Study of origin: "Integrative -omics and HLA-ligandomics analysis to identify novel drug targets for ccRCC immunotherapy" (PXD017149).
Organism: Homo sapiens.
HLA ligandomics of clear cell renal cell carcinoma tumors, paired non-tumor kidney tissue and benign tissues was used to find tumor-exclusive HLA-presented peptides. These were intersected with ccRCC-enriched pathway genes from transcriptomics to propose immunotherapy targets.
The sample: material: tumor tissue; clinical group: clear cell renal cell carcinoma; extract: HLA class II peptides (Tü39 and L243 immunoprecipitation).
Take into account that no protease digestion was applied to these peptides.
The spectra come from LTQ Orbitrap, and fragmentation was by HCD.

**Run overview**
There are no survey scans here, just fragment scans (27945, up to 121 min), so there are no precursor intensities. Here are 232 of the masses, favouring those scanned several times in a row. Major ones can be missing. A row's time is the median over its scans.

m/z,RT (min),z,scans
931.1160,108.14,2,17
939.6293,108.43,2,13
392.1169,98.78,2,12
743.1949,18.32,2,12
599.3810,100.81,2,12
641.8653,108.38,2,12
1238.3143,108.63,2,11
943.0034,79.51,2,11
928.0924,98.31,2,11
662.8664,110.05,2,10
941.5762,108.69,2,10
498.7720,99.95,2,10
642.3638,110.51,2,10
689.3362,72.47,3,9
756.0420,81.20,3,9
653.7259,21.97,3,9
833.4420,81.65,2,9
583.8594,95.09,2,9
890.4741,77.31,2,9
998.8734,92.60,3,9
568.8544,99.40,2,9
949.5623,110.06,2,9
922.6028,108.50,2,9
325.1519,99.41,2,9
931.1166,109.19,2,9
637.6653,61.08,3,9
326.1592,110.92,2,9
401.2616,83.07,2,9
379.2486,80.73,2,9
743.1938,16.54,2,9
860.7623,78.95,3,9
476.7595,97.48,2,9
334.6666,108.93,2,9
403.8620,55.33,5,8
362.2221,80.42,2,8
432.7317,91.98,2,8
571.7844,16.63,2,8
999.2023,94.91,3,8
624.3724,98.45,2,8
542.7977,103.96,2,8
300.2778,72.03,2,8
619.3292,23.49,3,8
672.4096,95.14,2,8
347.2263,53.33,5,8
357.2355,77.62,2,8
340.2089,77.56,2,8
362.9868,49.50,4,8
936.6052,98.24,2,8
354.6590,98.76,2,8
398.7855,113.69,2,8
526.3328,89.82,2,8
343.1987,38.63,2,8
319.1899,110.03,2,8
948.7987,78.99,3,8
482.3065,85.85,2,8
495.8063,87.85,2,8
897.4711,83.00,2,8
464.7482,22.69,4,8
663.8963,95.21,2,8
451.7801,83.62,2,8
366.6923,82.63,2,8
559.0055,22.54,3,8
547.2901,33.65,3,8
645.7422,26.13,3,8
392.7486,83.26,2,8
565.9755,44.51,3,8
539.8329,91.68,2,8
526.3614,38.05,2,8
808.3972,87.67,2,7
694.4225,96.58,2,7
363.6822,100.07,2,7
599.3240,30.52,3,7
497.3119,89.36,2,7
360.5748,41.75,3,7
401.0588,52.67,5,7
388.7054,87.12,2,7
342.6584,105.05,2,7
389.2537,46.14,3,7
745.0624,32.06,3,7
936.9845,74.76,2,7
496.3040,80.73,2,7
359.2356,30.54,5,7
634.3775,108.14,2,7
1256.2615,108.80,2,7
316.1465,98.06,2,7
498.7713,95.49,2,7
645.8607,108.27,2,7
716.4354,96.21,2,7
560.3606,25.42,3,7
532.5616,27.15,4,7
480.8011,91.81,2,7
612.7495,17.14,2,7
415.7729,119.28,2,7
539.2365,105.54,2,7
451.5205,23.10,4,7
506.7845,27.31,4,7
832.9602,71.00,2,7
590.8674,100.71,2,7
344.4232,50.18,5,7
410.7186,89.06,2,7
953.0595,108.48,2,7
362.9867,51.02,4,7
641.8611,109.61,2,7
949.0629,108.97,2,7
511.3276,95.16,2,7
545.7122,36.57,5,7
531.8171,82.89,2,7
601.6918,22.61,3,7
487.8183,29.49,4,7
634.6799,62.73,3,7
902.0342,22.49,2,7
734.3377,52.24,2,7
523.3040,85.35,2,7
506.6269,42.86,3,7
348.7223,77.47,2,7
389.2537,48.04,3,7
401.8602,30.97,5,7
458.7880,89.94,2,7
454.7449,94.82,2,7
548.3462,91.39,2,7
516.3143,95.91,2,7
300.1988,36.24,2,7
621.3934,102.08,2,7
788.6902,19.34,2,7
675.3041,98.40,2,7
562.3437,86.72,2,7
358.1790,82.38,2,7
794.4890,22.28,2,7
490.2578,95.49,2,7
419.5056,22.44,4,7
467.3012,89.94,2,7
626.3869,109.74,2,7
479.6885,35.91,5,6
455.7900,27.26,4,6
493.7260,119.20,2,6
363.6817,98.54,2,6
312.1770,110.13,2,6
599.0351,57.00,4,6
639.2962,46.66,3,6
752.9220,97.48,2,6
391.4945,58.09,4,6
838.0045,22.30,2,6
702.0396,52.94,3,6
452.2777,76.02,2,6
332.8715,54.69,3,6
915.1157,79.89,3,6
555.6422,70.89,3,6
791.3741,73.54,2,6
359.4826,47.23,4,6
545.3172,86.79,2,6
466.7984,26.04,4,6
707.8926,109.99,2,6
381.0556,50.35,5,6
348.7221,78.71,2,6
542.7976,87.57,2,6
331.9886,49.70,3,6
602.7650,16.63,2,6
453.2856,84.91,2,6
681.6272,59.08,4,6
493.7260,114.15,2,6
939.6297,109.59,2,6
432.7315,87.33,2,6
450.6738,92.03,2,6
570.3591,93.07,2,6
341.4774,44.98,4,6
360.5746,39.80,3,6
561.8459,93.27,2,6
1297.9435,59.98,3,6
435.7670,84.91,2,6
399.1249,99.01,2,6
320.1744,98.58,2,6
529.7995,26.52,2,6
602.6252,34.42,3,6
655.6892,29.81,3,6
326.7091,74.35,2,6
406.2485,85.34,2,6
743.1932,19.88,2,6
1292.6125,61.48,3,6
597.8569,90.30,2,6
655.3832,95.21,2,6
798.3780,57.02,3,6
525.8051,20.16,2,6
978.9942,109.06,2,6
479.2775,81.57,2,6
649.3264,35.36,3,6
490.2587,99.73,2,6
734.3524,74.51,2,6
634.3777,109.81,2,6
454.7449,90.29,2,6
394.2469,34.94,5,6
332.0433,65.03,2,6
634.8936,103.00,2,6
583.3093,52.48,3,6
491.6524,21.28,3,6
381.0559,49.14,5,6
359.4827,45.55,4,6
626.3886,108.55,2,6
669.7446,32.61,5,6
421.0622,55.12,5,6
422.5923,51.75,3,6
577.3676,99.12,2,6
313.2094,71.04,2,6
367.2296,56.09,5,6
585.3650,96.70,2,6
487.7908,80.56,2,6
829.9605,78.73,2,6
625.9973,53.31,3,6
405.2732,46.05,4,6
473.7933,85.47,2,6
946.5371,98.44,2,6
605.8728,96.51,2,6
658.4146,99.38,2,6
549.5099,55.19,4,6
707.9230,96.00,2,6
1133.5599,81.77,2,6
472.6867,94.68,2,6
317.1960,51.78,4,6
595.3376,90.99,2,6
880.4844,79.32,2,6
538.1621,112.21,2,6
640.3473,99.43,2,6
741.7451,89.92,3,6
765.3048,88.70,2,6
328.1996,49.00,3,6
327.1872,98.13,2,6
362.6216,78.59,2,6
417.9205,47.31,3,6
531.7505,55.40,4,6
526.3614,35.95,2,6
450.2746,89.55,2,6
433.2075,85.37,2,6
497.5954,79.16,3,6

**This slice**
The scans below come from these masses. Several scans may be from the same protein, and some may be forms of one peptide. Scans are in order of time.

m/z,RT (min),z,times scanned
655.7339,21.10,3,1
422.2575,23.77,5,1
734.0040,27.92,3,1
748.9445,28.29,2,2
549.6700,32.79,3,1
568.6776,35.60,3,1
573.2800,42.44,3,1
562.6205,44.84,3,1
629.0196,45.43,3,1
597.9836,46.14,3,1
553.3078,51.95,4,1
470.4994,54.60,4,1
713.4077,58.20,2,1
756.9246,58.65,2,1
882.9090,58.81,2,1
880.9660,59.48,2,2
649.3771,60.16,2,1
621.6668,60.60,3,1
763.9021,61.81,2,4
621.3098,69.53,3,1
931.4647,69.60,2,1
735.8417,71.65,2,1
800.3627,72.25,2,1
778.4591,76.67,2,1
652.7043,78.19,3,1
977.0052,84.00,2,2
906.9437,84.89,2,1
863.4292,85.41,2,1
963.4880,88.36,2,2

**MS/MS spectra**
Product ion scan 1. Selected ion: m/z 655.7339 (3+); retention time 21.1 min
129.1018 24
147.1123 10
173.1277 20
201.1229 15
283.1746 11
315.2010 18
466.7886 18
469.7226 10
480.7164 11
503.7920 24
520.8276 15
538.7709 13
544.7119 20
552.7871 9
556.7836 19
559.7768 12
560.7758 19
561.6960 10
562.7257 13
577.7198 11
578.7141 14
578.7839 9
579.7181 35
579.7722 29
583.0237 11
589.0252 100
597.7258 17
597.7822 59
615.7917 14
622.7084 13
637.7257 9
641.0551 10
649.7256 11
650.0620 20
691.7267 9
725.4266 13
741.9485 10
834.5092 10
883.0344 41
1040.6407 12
Interpretation: VTPGKKAAATPAKKTVTPAK (probable, 90%)
Labelled peaks: 147.1123 [y1], 315.2010 [y3], 1040.6407 [y10], 520.8276 [y10^2], 741.9485 [y15^2], 834.5092 [y17^2], 883.0344 [y18^2], 589.0252 [y18^3], 622.7084 [y19^3], 201.1229 [b2], 129.1018 [y1-H2O], 173.1277 [a2], 649.7256 [precursor-H2O^3], 650.0620 [precursor-NH3^3], 283.1746 [internal-PGK]

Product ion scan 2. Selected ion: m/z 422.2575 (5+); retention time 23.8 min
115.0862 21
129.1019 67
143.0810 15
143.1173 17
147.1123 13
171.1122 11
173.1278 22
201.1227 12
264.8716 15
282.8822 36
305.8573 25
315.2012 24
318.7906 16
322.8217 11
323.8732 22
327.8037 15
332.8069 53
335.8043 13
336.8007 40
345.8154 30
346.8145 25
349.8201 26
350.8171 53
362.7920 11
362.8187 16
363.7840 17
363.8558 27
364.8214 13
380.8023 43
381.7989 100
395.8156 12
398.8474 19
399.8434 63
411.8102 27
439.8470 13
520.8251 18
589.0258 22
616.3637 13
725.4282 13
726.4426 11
Against scan 1, this peptide measures about 142.07 Da heavier. The peaks in common include scan 1's y1, y3, y10^2 and y18^3.
Interpretation: AAVTPGKKAAATPAKKTVTPAK (probable, 90%)
Labelled peaks: 147.1123 [y1], 315.2012 [y3], 616.3637 [y6], 520.8251 [y10^2], 589.0258 [y18^3], 143.0810 [b2], 129.1019 [y1-H2O], 201.1227 [y2-NH3], 726.4426 [y7-H2O], 115.0862 [a2]

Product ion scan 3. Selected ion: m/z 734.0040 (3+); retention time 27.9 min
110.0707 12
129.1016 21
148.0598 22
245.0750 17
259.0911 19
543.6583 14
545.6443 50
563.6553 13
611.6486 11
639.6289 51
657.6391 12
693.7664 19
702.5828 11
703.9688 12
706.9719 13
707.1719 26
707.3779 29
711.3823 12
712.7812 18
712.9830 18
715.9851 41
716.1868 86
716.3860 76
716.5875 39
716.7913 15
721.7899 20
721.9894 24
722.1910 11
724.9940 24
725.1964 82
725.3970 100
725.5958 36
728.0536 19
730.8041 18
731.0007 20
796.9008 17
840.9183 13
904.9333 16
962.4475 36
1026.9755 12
Interpretation: PKKM(ox)APPPKEVEEDSEDEE (uncertain, 60%)
Labelled peaks: 148.0598 [y1], 796.9008 [b14^2], 904.9333 [b16^2], 962.4475 [b17^2], 1026.9755 [b18^2], 259.0911 [y2-H2O]

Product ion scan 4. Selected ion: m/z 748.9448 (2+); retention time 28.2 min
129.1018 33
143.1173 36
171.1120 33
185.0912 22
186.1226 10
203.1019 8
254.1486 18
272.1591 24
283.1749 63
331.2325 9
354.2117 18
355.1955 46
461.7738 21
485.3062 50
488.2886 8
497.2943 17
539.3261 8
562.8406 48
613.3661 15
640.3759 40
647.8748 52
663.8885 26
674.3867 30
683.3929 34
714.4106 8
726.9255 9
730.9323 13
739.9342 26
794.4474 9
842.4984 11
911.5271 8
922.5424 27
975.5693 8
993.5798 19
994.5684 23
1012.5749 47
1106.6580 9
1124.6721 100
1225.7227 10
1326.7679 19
Interpretation: AVTTPGKKGATPGKAL (secure, 99%)
Labelled peaks: 331.2325 [y3], 485.3062 [y5], 714.4106 [y8], 842.4984 [y9], 1124.6721 [y12], 562.8406 [y12^2], 1225.7227 [y13], 613.3661 [y13^2], 1326.7679 [y14], 663.8885 [y14^2], 171.1120 [b2], 272.1591 [b3], 911.5271 [b10], 1012.5749 [b11], 647.8748 [b14^2], 683.3929 [b15^2], 1106.6580 [y12-H2O], 254.1486 [b3-H2O], 355.1955 [b4-H2O], 994.5684 [b11-H2O], 674.3867 [b15-H2O^2], 143.1173 [a2], 739.9342 [precursor-H2O^2], 185.0912 [internal-TT-H2O], 186.1226 [internal-GK], 203.1019 [internal-TT], 283.1749 [internal-PGK], 354.2117 [internal-PGKA], 539.3261 [internal-PGKKGA]

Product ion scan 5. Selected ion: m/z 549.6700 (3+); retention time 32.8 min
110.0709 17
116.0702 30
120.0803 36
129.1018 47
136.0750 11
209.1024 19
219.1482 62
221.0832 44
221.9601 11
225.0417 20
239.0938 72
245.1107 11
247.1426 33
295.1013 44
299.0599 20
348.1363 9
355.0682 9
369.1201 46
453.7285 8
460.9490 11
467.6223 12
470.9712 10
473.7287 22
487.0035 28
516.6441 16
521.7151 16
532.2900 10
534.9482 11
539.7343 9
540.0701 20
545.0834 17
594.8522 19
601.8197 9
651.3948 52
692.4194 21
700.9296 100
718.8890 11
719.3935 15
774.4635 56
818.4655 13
Interpretation: VFVLNKKNKLTQSK (probable, 90%)
Labelled peaks: 818.4655 [y7], 594.8522 [y10^2], 651.3948 [y11^2], 700.9296 [y12^2], 467.6223 [y12^3], 774.4635 [y13^2], 516.6441 [y13^3], 247.1426 [b2], 129.1018 [y1-H2O], 692.4194 [y12-NH3^2], 219.1482 [a2], 120.0803 [imm F]

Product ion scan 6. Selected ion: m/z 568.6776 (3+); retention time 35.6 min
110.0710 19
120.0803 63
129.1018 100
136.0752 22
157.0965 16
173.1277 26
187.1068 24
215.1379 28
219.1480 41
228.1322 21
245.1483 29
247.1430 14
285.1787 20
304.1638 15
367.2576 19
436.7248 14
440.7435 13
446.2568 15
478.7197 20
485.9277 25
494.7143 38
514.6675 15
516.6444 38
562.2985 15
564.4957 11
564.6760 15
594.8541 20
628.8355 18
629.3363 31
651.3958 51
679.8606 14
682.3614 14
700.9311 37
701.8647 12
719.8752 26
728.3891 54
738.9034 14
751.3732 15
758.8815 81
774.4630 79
Compared with scan 5, the neutral mass is about 57.02 Da heavier. Shared peaks include scan 5's y10^2, y11^2, y12^2, y13^2 and y13^3. Moved by the same mass: that scan's b2 to 304.1638 (b3 here).
Interpretation: GVFVLNKKNKLTQSK (probable, 90%)
Labelled peaks: 594.8541 [y10^2], 651.3958 [y11^2], 700.9311 [y12^2], 774.4630 [y13^2], 516.6444 [y13^3], 157.0965 [b2], 304.1638 [b3], 129.1018 [a2], 120.0803 [imm F]

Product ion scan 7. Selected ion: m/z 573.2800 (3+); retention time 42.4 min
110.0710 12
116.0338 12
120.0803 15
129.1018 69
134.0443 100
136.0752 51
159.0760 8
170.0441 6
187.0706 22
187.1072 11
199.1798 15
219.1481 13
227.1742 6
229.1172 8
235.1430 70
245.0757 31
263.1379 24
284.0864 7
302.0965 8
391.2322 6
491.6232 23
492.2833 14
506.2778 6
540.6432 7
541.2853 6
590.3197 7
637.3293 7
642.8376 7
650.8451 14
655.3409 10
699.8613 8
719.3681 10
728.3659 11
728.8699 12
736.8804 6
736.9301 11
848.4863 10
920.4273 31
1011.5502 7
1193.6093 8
Interpretation: YVKTYKIDVSSNGED (secure, 99%)
Labelled peaks: 134.0443 [y1], 263.1379 [b2], 391.2322 [b3], 492.2833 [b4], 655.3409 [b5], 1011.5502 [b8], 506.2778 [b8^2], 642.8376 [b11^2], 699.8613 [b12^2], 728.3659 [b13^2], 116.0338 [y1-H2O], 245.0757 [y2-H2O], 302.0965 [y3-H2O], 637.3293 [b5-H2O], 590.3197 [b10-H2O^2], 719.3681 [b13-H2O^2], 235.1430 [a2], 159.0760 [internal-GE-CO], 187.0706 [internal-GE], 187.1072 [internal-VS], 229.1172 [internal-ID], 136.0752 [imm Y], 728.8699 [b13^2 iso1]

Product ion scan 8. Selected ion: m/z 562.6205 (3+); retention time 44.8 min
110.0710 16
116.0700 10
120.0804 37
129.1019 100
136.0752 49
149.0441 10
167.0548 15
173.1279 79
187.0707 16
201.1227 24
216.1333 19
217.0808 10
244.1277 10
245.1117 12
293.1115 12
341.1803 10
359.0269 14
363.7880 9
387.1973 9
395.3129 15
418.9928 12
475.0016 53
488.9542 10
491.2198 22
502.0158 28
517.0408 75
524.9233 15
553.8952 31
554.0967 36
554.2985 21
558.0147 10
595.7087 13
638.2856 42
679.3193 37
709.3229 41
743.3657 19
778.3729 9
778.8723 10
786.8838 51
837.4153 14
Interpretation: ISKYELDKAFSDRN (secure, 99%)
Labelled peaks: 491.2198 [y4], 638.2856 [y5], 709.3229 [y6], 837.4153 [y7], 679.3193 [y11^2], 743.3657 [y12^2], 786.8838 [y13^2], 524.9233 [y13^3], 201.1227 [b2], 778.3729 [y13-NH3^2], 173.1279 [a2], 216.1333 [internal-SK], 244.1277 [internal-DK], 293.1115 [internal-YE], 120.0804 [imm F], 136.0752 [imm Y], 778.8723 [y13-NH3^2 iso1]

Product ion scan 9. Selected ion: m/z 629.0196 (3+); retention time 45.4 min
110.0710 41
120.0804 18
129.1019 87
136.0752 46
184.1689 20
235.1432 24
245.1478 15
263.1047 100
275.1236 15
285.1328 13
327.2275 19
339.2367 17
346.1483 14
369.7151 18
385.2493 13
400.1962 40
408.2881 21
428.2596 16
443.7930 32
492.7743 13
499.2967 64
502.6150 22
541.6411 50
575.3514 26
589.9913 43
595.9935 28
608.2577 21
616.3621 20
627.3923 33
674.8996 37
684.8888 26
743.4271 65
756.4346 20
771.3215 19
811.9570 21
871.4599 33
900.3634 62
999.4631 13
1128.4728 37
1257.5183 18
Interpretation: VYHHFISDGVRKSLKV (probable, 90%)
Labelled peaks: 443.7930 [y8^2], 674.8996 [y12^2], 743.4271 [y13^2], 811.9570 [y14^2], 541.6411 [y14^3], 595.9935 [y15^3], 400.1962 [b3], 999.4631 [b8], 235.1432 [a2], 110.0710 [imm H], 120.0804 [imm F], 136.0752 [imm Y]
Probable second peptide in the scan: RGQYCYELDEKAVRPG/3 at m/z 628.64, with 428.2596 [y4], 499.2967 [y5], 608.2577 [b5], 627.3923 [y6], 756.4346 [y7], 771.3215 [b6], 871.4599 [y8], 900.3634 [b7], 1128.4728 [b9], 1257.5183 [b10]

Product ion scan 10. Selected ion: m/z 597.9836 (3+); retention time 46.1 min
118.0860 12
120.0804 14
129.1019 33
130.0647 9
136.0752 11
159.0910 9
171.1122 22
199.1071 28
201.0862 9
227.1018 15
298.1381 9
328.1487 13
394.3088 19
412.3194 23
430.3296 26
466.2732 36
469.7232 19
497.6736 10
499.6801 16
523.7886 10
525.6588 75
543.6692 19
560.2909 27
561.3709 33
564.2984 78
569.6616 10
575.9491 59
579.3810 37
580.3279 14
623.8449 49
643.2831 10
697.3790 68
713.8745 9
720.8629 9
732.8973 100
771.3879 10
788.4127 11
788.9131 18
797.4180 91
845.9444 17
Interpretation: TPEAFSLDSSLRGKQR (secure, 99%)
Labelled peaks: 466.2732 [y8^2], 523.7886 [y9^2], 580.3279 [y10^2], 623.8449 [y11^2], 697.3790 [y12^2], 732.8973 [y13^2], 797.4180 [y14^2], 845.9444 [y15^2], 564.2984 [y15^3], 199.1071 [b2], 328.1487 [b3], 788.4127 [y14-H2O^2], 171.1122 [a2], 201.0862 [internal-EA], 227.1018 [internal-PE], 298.1381 [internal-PEA], 120.0804 [imm F], 788.9131 [y14-H2O^2 iso1]

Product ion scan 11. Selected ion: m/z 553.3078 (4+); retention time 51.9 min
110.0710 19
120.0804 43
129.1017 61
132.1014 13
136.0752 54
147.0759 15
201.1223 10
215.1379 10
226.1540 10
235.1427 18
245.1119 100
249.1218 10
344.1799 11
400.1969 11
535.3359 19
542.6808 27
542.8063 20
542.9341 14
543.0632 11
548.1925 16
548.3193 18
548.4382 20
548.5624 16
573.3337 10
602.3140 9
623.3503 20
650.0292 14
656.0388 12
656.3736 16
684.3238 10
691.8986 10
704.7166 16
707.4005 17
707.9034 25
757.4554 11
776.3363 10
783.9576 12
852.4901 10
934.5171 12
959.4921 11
Interpretation: VYHHFISDGVRKSLKVVPE (probable, 90%)
Labelled peaks: 245.1119 [y2], 344.1799 [y3], 707.4005 [y13^2], 650.0292 [y17^3], 400.1969 [b3], 684.3238 [b5], 656.0388 [b17^3], 235.1427 [a2], 201.1223 [internal-IS], 110.0710 [imm H], 120.0804 [imm F], 136.0752 [imm Y], 656.3736 [b17^3 iso1], 707.9034 [y13^2 iso1]

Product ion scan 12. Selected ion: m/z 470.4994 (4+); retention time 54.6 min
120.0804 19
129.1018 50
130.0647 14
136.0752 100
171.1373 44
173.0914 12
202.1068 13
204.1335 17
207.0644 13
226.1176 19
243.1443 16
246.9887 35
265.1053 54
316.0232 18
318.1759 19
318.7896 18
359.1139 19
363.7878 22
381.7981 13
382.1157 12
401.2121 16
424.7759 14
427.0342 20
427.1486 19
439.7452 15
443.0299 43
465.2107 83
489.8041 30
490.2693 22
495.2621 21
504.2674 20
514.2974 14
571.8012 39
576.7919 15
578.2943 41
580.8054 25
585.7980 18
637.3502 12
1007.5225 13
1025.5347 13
Interpretation: EAKIRYYTYLIM(ox)NKG (probable, 90%)
Labelled peaks: 204.1335 [y2], 318.1759 [y3], 465.2107 [y4], 578.2943 [y5], 1025.5347 [b8], 401.2121 [y4-CH4SO], 514.2974 [y5-CH4SO], 1007.5225 [b8-H2O], 504.2674 [b8-H2O^2], 585.7980 [b9-H2O^2], 173.0914 [a2], 136.0752 [imm Y]

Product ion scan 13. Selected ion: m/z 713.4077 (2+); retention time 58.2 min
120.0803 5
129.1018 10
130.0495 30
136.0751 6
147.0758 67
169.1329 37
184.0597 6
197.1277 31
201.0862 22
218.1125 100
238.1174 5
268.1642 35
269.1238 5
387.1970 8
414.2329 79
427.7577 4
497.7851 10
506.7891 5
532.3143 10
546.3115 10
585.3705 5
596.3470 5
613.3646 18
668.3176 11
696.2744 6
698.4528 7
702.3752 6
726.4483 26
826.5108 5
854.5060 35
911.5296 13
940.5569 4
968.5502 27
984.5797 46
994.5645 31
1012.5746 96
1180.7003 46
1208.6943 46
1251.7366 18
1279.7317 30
Interpretation: ETRILLQGTPVAQ (probable, 95%); TERILLQGTPVAQ (outside chance, 5%)
The order of two neighbouring residues is in doubt.
Labelled peaks (first sequence): 147.0758 [y1], 218.1125 [y2], 414.2329 [y4], 387.1970 [b3], 613.3646 [b5], 726.4483 [b6], 854.5060 [b7], 427.7577 [b7^2], 911.5296 [b8], 1012.5746 [b9], 506.7891 [b9^2], 1208.6943 [b11], 1279.7317 [b12], 130.0495 [y1-NH3], 201.0862 [y2-NH3], 994.5645 [b9-H2O], 497.7851 [b9-H2O^2], 546.3115 [b10-H2O^2], 585.3705 [a5], 698.4528 [a6], 826.5108 [a7], 984.5797 [a9], 1180.7003 [a11], 1251.7366 [a12], 169.1329 [internal-PV-CO], 197.1277 [internal-PV], 268.1642 [internal-PVA]

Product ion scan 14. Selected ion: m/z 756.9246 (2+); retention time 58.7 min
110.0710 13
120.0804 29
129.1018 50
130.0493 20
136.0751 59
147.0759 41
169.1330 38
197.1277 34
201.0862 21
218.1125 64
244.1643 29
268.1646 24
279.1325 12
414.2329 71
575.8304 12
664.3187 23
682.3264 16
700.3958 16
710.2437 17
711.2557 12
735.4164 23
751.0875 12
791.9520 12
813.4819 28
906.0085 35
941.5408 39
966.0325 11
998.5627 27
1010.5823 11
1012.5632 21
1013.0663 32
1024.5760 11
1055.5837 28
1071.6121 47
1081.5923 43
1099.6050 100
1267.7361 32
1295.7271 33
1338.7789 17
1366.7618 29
Compared with scan 13, the neutral mass is about 87.03 Da heavier. The peaks in common include that scan's y1, y2 and y4. Shifted by that mass: scan 13's b5 to 700.3958 (b6 here), b6 to 813.4819 (b7 here), b7 to 941.5408 (b8 here), b8 to 998.5627 (b9 here), b9 to 1099.6050 (b10 here).
Interpretation: SETRILLQGTPVAQ (secure, 99%)
Labelled peaks: 147.0759 [y1], 218.1125 [y2], 414.2329 [y4], 700.3958 [b6], 813.4819 [b7], 941.5408 [b8], 998.5627 [b9], 1099.6050 [b10], 1295.7271 [b12], 1366.7618 [b13], 130.0493 [y1-NH3], 201.0862 [y2-NH3], 1081.5923 [b10-H2O], 1071.6121 [a10], 1267.7361 [a12], 169.1330 [internal-PV-CO], 197.1277 [internal-PV], 268.1646 [internal-PVA]

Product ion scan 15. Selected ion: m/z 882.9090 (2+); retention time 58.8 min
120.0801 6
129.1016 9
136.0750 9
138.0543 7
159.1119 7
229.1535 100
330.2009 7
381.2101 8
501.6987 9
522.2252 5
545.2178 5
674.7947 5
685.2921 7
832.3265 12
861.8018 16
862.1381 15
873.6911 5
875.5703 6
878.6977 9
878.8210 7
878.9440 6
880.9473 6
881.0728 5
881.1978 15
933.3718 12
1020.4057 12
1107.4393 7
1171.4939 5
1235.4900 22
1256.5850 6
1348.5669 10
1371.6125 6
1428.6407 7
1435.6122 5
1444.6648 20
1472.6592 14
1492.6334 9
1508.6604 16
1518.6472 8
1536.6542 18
Interpretation: RDSYYM(ox)TSSQLSTPL (secure, 99%)
Labelled peaks: 229.1535 [y2], 330.2009 [y3], 522.2252 [b4], 685.2921 [b5], 832.3265 [b6], 933.3718 [b7], 1020.4057 [b8], 1107.4393 [b9], 1235.4900 [b10], 1348.5669 [b11], 674.7947 [b11^2], 1435.6122 [b12], 1536.6542 [b13], 501.6987 [b8-H2O^2], 545.2178 [b9-H2O^2], 1171.4939 [b10-CH4SO], 1371.6125 [b12-CH4SO], 1472.6592 [b13-CH4SO], 1518.6472 [b13-H2O], 1508.6604 [a13], 136.0750 [imm Y]

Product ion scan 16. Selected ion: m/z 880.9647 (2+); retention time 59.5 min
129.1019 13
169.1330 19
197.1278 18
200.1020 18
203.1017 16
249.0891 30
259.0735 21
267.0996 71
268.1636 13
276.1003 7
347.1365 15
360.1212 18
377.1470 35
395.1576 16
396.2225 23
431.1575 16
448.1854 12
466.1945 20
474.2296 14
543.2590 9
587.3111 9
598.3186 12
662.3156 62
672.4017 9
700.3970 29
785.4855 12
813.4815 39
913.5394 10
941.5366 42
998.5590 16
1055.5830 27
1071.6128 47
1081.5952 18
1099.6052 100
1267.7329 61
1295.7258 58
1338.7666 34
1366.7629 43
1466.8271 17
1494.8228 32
Against scan 14, this peptide measures about 248.08 Da heavier. Recurring here: that scan's b6, b7, b8, b9, b10, b12 and b13. Moved by the same mass: scan 14's y1 to 395.1576 (y3 here), y2 to 466.1945 (y4 here), y4 to 662.3156 (y6 here).
Interpretation: SETRILLQGTPVAQM(ox)T (secure, 99%)
Labelled peaks: 267.0996 [y2], 395.1576 [y3], 466.1945 [y4], 662.3156 [y6], 474.2296 [b4], 587.3111 [b5], 700.3970 [b6], 813.4815 [b7], 941.5366 [b8], 998.5590 [b9], 1099.6052 [b10], 1295.7258 [b12], 1366.7629 [b13], 1494.8228 [b14], 203.1017 [y2-CH4SO], 249.0891 [y2-H2O], 377.1470 [y3-H2O], 448.1854 [y4-H2O], 598.3186 [y6-CH4SO], 1081.5952 [b10-H2O], 672.4017 [a6], 785.4855 [a7], 913.5394 [a8], 1071.6128 [a10], 1267.7329 [a12], 1338.7666 [a13], 1466.8271 [a14], 169.1330 [internal-PV-CO], 197.1278 [internal-PV], 200.1020 [internal-AQ], 268.1636 [internal-PVA], 276.1003 [internal-QM(ox)], 347.1365 [internal-AQM(ox)], 396.2225 [internal-PVAQ], 543.2590 [internal-PVAQM(ox)]

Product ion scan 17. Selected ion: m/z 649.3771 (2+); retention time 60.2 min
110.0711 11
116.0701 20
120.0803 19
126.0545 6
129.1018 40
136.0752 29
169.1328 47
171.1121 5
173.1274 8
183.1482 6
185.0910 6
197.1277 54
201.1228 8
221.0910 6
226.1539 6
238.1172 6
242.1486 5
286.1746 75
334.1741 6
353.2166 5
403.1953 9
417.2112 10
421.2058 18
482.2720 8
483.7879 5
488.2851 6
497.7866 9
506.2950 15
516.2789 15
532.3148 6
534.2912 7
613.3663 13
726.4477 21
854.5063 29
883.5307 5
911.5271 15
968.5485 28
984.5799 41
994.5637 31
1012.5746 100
Compared with scan 13, this peptide measures about 128.06 Da lighter. Shared peaks include scan 13's b5, b6, b7, b8 and b9. Shifted by that mass: that scan's y4 to 286.1746 (y3 here).
Interpretation: ETRILLQGTPVA (probable, 90%)
Labelled peaks: 286.1746 [y3], 613.3663 [b5], 726.4477 [b6], 854.5063 [b7], 911.5271 [b8], 1012.5746 [b9], 171.1121 [y2-H2O], 482.2720 [b4-H2O], 994.5637 [b9-H2O], 497.7866 [b9-H2O^2], 883.5307 [a8], 984.5799 [a9]

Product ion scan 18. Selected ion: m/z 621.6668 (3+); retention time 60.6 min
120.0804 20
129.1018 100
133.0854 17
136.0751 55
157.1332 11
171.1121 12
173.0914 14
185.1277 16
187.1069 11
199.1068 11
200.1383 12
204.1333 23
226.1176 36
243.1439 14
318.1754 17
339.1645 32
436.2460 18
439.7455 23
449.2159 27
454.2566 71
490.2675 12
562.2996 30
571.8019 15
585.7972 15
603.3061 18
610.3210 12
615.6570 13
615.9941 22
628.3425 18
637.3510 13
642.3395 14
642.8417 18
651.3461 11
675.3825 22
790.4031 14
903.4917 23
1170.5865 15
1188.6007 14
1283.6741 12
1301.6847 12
Relative to scan 12, this peptide measures about 15.99 Da lighter. Recurring here: scan 12's y2 and y3. Shifted by that mass: scan 12's y4 to 449.2159, y5 to 562.2996.
Interpretation: EAKIRYYTYLIMNKG (probable, 90%)
Labelled peaks: 204.1333 [y2], 318.1754 [y3], 449.2159 [y4], 562.2996 [y5], 675.3825 [y6], 1188.6007 [b9], 1301.6847 [b10], 651.3461 [b10^2], 187.1069 [y2-NH3], 1170.5865 [b9-H2O], 585.7972 [b9-H2O^2], 1283.6741 [b10-H2O], 642.3395 [b10-H2O^2], 173.0914 [a2], 615.6570 [precursor-H2O^3], 615.9941 [precursor-NH3^3], 136.0751 [imm Y], 642.8417 [b10-H2O^2 iso1]

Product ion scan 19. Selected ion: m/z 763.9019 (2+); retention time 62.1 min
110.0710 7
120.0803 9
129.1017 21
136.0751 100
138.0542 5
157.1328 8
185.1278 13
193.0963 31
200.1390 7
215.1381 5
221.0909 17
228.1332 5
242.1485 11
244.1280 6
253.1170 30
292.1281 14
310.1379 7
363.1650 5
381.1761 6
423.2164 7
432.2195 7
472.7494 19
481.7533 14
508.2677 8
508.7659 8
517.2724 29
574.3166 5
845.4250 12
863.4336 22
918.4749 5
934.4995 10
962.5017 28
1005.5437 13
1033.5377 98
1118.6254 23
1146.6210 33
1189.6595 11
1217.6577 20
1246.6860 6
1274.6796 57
Interpretation: NLQRSYTVAIAGYA (secure, 99%)
Labelled peaks: 253.1170 [y2], 310.1379 [y3], 381.1761 [y4], 228.1332 [b2], 863.4336 [b7], 432.2195 [b7^2], 962.5017 [b8], 481.7533 [b8^2], 1033.5377 [b9], 517.2724 [b9^2], 1146.6210 [b10], 1217.6577 [b11], 1274.6796 [b12], 292.1281 [y3-H2O], 363.1650 [y4-H2O], 845.4250 [b7-H2O], 423.2164 [b7-H2O^2], 472.7494 [b8-H2O^2], 508.2677 [b9-H2O^2], 200.1390 [a2], 934.4995 [a8], 1005.5437 [a9], 1118.6254 [a10], 1189.6595 [a11], 1246.6860 [a12], 157.1328 [internal-AI-CO], 185.1278 [internal-AI], 193.0963 [internal-GY-CO], 221.0909 [internal-GY], 242.1485 [internal-LQ], 136.0751 [imm Y], 508.7659 [b9-H2O^2 iso1]

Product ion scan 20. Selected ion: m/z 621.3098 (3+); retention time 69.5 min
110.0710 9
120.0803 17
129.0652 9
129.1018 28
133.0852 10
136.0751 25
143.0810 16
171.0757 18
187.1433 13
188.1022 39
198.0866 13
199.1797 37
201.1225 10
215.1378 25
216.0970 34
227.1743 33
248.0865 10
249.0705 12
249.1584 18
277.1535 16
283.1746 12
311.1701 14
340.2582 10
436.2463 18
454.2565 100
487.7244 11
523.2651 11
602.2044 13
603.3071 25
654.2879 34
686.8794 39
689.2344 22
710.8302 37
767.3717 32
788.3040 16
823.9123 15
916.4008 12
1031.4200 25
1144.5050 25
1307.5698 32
Interpretation: NTLIIYLDKVSHSEDD (secure, 99%)
Labelled peaks: 249.0705 [y2], 602.2044 [y5], 689.2344 [y6], 788.3040 [y7], 916.4008 [y8], 1031.4200 [y9], 1144.5050 [y10], 1307.5698 [y11], 654.2879 [y11^2], 710.8302 [y12^2], 767.3717 [y13^2], 823.9123 [y14^2], 216.0970 [b2], 198.0866 [b2-H2O], 311.1701 [b3-H2O], 188.1022 [a2], 187.1433 [internal-TL-CO], 199.1797 [internal-LI-CO], 215.1378 [internal-TL], 227.1743 [internal-LI], 249.1584 [internal-IY-CO], 277.1535 [internal-IY], 340.2582 [internal-LII], 110.0710 [imm H], 136.0751 [imm Y]

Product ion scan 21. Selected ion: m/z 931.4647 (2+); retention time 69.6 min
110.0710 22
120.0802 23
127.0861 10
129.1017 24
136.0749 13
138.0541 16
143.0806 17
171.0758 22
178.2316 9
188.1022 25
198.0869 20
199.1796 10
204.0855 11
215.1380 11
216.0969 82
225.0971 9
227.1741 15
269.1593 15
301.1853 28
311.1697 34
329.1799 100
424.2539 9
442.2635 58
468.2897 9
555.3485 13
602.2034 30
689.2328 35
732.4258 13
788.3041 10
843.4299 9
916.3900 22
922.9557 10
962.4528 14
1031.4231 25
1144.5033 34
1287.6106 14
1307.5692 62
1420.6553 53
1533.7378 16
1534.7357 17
Same neutral mass as scan 20, at another charge and at about the same time. Shared peaks include scan 20's b2, y5, y6, y7, y8, y9, y10 and y11.
Interpretation: NTLIIYLDKVSHSEDD (secure, 99%)
Labelled peaks: 602.2034 [y5], 689.2328 [y6], 788.3041 [y7], 916.3900 [y8], 1031.4231 [y9], 1144.5033 [y10], 1307.5692 [y11], 1420.6553 [y12], 1533.7378 [y13], 216.0969 [b2], 329.1799 [b3], 442.2635 [b4], 555.3485 [b5], 198.0869 [b2-H2O], 311.1697 [b3-H2O], 424.2539 [b4-H2O], 188.1022 [a2], 301.1853 [a3], 199.1796 [internal-LI-CO], 215.1380 [internal-TL], 225.0971 [internal-SH], 227.1741 [internal-LI], 110.0710 [imm H], 136.0749 [imm Y], 1534.7357 [y13 iso1]

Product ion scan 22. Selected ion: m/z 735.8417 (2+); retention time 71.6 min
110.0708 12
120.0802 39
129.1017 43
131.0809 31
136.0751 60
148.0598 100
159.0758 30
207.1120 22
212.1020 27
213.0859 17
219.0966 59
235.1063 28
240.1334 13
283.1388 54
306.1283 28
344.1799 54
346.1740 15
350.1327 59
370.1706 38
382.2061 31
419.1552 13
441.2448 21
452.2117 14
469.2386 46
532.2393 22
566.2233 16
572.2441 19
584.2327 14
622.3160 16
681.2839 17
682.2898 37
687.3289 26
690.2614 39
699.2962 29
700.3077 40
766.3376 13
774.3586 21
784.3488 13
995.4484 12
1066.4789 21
Interpretation: YADFSISPNAVSAE (secure, 99%)
Labelled peaks: 148.0598 [y1], 219.0966 [y2], 306.1283 [y3], 687.3289 [y7], 774.3586 [y8], 235.1063 [b2], 350.1327 [b3], 584.2327 [b5], 784.3488 [b7], 995.4484 [b9], 1066.4789 [b10], 566.2233 [b5-H2O], 766.3376 [b7-H2O], 207.1120 [a2], 131.0809 [internal-SA-CO], 159.0758 [internal-SA], 212.1020 [internal-PN], 283.1388 [internal-PNA], 370.1706 [internal-SPNA], 382.2061 [internal-PNAV], 469.2386 [internal-PNAVS], 120.0802 [imm F], 136.0751 [imm Y]

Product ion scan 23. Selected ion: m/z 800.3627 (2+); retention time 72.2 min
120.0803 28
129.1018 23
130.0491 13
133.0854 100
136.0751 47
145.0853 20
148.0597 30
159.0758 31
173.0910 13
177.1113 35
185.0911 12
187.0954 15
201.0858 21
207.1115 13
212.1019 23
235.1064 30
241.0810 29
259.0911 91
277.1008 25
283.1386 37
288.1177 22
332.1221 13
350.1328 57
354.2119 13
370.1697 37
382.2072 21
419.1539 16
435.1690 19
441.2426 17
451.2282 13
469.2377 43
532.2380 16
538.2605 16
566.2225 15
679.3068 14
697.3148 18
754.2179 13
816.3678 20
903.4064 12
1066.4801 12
Relative to scan 22, the neutral mass is about 129.04 Da heavier. Shared peaks include scan 22's b2, b3, b10 and y1. Moved by the same mass: scan 22's y3 to 435.1690 (y4 here), y7 to 816.3678 (y8 here), y8 to 903.4064 (y9 here).
Interpretation: YADFSISPNAVSAEE (secure, 99%)
Labelled peaks: 148.0597 [y1], 277.1008 [y2], 435.1690 [y4], 816.3678 [y8], 903.4064 [y9], 235.1064 [b2], 350.1328 [b3], 697.3148 [b6], 1066.4801 [b10], 130.0491 [y1-H2O], 259.0911 [y2-H2O], 332.1221 [b3-H2O], 566.2225 [b5-H2O], 679.3068 [b6-H2O], 207.1115 [a2], 159.0758 [internal-SA], 173.0910 [internal-AE-CO], 185.0911 [internal-SP], 201.0858 [internal-AE], 212.1019 [internal-PN], 283.1386 [internal-PNA], 288.1177 [internal-SAE], 370.1697 [internal-SPNA], 382.2072 [internal-PNAV], 469.2377 [internal-PNAVS], 120.0803 [imm F], 136.0751 [imm Y]

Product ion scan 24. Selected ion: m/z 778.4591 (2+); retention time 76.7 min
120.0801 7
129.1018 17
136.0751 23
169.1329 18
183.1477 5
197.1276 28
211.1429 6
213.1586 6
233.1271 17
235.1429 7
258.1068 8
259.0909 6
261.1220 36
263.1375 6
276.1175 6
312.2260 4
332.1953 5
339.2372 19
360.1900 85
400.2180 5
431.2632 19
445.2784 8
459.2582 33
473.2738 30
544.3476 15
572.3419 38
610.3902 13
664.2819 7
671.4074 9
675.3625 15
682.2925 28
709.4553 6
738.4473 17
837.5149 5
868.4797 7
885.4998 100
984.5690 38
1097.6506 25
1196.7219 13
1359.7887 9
Interpretation: VPYVIVPLKTGLQE (secure, 99%)
Labelled peaks: 276.1175 [y2], 675.3625 [y6], 885.4998 [y8], 984.5690 [y9], 1097.6506 [y10], 1196.7219 [y11], 1359.7887 [y12], 197.1276 [b2], 360.1900 [b3], 459.2582 [b4], 572.3419 [b5], 671.4074 [b6], 258.1068 [y2-H2O], 259.0909 [y2-NH3], 868.4797 [y8-NH3], 169.1329 [a2], 332.1953 [a3], 431.2632 [a4], 544.3476 [a5], 183.1477 [internal-PL-CO], 211.1429 [internal-PL], 213.1586 [internal-VI], 233.1271 [internal-PY-CO], 235.1429 [internal-YV-CO], 261.1220 [internal-PY], 263.1375 [internal-YV], 312.2260 [internal-VIV], 339.2372 [internal-PLK], 400.2180 [internal-TGLQ], 473.2738 [internal-PYVI], 610.3902 [internal-PLKTGL], 136.0751 [imm Y]

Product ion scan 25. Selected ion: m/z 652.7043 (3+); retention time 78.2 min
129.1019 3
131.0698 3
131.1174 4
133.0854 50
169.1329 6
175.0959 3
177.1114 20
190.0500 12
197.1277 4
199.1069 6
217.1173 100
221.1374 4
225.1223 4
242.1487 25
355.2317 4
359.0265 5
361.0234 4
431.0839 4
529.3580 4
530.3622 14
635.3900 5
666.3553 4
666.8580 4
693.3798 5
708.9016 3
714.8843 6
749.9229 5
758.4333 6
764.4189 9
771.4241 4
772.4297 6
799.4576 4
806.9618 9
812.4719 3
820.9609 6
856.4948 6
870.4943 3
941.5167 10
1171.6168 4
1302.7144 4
Interpretation: VALECLRVFGTLLQPVTP (uncertain, 60%)
Labelled peaks: 217.1173 [y2], 1302.7144 [b12], 772.4297 [b14^2], 820.9609 [b15^2], 870.4943 [b16^2], 199.1069 [y2-H2O], 1171.6168 [b11-H2O], 355.2317 [internal-LLQ]

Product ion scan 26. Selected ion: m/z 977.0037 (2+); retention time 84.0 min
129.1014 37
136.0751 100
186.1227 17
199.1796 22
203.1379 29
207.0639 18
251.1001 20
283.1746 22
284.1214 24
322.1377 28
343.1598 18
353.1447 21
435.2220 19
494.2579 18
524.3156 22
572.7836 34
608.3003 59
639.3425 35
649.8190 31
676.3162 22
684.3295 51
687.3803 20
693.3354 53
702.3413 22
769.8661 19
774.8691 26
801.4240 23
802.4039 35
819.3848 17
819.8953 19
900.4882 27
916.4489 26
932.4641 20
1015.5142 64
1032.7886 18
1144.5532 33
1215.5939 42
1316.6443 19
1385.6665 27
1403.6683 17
Interpretation: DPGKQLYNVEATSYALLA (secure, 99%)
Labelled peaks: 203.1379 [y2], 639.3425 [b6], 802.4039 [b7], 916.4489 [b8], 1015.5142 [b9], 1144.5532 [b10], 572.7836 [b10^2], 1215.5939 [b11], 608.3003 [b11^2], 1316.6443 [b12], 1403.6683 [b13], 702.3413 [b13^2], 819.3848 [b15^2], 932.4641 [b17^2], 649.8190 [b12-H2O^2], 1385.6665 [b13-H2O], 693.3354 [b13-H2O^2], 774.8691 [b14-H2O^2], 186.1227 [internal-GK], 251.1001 [internal-SY], 283.1746 [internal-PGK], 322.1377 [internal-SYA], 343.1598 [internal-NVE], 435.2220 [internal-SYAL], 524.3156 [internal-PGKQL], 687.3803 [internal-PGKQLY], 136.0751 [imm Y]

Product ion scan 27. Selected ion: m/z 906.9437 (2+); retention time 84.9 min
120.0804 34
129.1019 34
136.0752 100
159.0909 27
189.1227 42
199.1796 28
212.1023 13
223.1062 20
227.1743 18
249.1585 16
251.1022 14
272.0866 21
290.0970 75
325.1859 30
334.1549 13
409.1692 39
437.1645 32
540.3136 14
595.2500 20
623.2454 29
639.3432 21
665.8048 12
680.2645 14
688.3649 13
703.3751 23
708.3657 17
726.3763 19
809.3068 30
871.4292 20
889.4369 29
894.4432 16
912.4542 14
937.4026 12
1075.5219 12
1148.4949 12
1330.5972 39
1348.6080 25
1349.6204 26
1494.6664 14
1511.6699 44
Interpretation: SSDFWGEKPNLSYIIG (secure, 99%)
Labelled peaks: 189.1227 [y2], 290.0970 [b3], 437.1645 [b4], 623.2454 [b5], 680.2645 [b6], 809.3068 [b7], 937.4026 [b8], 1148.4949 [b10], 1348.6080 [b12], 1511.6699 [b13], 272.0866 [b3-H2O], 1330.5972 [b12-H2O], 665.8048 [b12-H2O^2], 409.1692 [a4], 595.2500 [a5], 199.1796 [internal-II-CO], 212.1023 [internal-PN], 223.1062 [internal-SY-CO], 227.1743 [internal-II], 251.1022 [internal-SY], 325.1859 [internal-PNL], 334.1549 [internal-FW], 688.3649 [internal-PNLSYI], 120.0804 [imm F], 136.0752 [imm Y], 159.0909 [imm W], 1349.6204 [b12 iso1]

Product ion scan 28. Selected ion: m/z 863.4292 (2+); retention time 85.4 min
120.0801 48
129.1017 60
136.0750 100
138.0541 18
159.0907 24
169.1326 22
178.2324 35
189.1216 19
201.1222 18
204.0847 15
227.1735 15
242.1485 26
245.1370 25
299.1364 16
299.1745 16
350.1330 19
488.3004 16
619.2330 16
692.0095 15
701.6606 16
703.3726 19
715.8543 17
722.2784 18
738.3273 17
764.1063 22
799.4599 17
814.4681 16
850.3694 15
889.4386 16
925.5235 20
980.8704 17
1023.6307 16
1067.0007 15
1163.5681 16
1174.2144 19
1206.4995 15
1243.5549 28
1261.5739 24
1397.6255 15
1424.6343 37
Compared with scan 27, the neutral mass is about 87.03 Da lighter. Recurring here: that scan's y2. Shifted by that mass: scan 27's b4 to 350.1330 (b3 here), b7 to 722.2784 (b6 here), b8 to 850.3694 (b7 here), b12 to 1261.5739 (b11 here), b13 to 1424.6343 (b12 here).
Interpretation: SDFWGEKPNLSYIIG (probable, 90%)
Labelled peaks: 189.1216 [y2], 350.1330 [b3], 722.2784 [b6], 850.3694 [b7], 1261.5739 [b11], 1424.6343 [b12], 1243.5549 [b11-H2O], 120.0801 [imm F], 136.0750 [imm Y], 159.0907 [imm W]

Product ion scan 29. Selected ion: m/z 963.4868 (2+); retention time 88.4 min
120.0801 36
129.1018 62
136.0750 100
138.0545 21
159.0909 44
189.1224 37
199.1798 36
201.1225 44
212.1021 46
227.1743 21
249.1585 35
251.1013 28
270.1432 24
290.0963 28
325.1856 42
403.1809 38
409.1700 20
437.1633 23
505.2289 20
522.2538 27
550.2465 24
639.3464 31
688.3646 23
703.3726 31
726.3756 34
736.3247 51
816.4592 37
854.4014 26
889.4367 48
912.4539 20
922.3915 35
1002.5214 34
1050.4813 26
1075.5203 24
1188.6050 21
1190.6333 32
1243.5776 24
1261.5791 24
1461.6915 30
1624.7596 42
Against scan 27, the neutral mass is about 113.09 Da heavier. Shared peaks include that scan's y2. Shifted by that mass: that scan's b3 to 403.1809 (b4 here), b4 to 550.2465 (b5 here), b5 to 736.3247 (b6 here), b7 to 922.3915 (b8 here), b8 to 1050.4813 (b9 here).
Interpretation: LSSDFWGEKPNLSYIIG (secure, 99%)
Labelled peaks: 189.1224 [y2], 1190.6333 [y11], 201.1225 [b2], 403.1809 [b4], 550.2465 [b5], 736.3247 [b6], 922.3915 [b8], 1050.4813 [b9], 1261.5791 [b11], 1461.6915 [b13], 1624.7596 [b14], 270.1432 [b3-H2O], 1243.5776 [b11-H2O], 522.2538 [a5], 199.1798 [internal-II-CO], 212.1021 [internal-PN], 227.1743 [internal-II], 251.1013 [internal-SY], 290.0963 [internal-SSD], 325.1856 [internal-PNL], 437.1633 [internal-SSDF], 688.3646 [internal-PNLSYI], 120.0801 [imm F], 136.0750 [imm Y], 159.0909 [imm W]

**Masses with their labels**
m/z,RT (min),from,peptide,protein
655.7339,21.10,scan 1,VTPGKKAAATPAKKTVTPAK,NCL
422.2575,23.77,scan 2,AAVTPGKKAAATPAKKTVTPAK,NCL
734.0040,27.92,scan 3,PKKM(ox)APPPKEVEEDSEDEE (uncertain),"NCL, if the peptide is right"
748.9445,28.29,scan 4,AVTTPGKKGATPGKAL,NCL
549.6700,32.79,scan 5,VFVLNKKNKLTQSK,C3
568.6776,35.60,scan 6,GVFVLNKKNKLTQSK,C3
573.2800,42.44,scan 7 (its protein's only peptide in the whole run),YVKTYKIDVSSNGED,NRP1 (rests on one peptide)
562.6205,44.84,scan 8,ISKYELDKAFSDRN,C3
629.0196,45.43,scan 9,VYHHFISDGVRKSLKV,C3
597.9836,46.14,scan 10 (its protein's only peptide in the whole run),TPEAFSLDSSLRGKQR,PTPN23 (rests on one peptide)
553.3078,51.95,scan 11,VYHHFISDGVRKSLKVVPE,C3
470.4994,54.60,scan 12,EAKIRYYTYLIM(ox)NKG,C3
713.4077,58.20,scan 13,ETRILLQGTPVAQ,C3
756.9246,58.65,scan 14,SETRILLQGTPVAQ,C3
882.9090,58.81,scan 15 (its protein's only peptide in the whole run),RDSYYM(ox)TSSQLSTPL,Immunoglobulin delta heavy chain (P0DOX3) (or a close relative) (rests on one peptide)
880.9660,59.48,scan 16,SETRILLQGTPVAQM(ox)T,C3
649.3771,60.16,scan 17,ETRILLQGTPVA,C3
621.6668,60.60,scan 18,EAKIRYYTYLIMNKG,C3
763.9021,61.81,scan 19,NLQRSYTVAIAGYA,C3
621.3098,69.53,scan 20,NTLIIYLDKVSHSEDD,C3
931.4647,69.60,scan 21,NTLIIYLDKVSHSEDD,C3
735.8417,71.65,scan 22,YADFSISPNAVSAE,MFAP4
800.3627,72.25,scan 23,YADFSISPNAVSAEE,MFAP4
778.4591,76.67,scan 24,VPYVIVPLKTGLQE,C3
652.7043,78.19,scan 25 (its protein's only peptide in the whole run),VALECLRVFGTLLQPVTP (uncertain),"MARS2, if the peptide is right (rests on one peptide)"
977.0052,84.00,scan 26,DPGKQLYNVEATSYALLA,C3
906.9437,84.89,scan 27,SSDFWGEKPNLSYIIG,C3
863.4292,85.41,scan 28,SDFWGEKPNLSYIIG,C3
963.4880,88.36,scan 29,LSSDFWGEKPNLSYIIG,C3

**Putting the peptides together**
- Scans 1, 2 and 4: 3 peptides of Nucleolin (NCL, P19338). These scans cover residues 81-118 of its 710 residues. Scan 3 may belong here too.
- Scans 5, 6, 8, 9, 11, 12, 13, 14, 16, 17, 18, 19, 20, 21, 24, 26, 27, 28 and 29: 17 peptides of Complement C3 (C3, P01024). These scans cover residues 484-498, 601-615, 896-909, 916-934, 976-991, 1182-1195, 1222-1239, 1429-1457 and 1607-1623 of its 1663 residues.
- Scans 22 and 23: 2 peptides of Microfibril-associated glycoprotein 4 (MFAP4, P55083). These scans cover residues 144-158 of its 255 residues.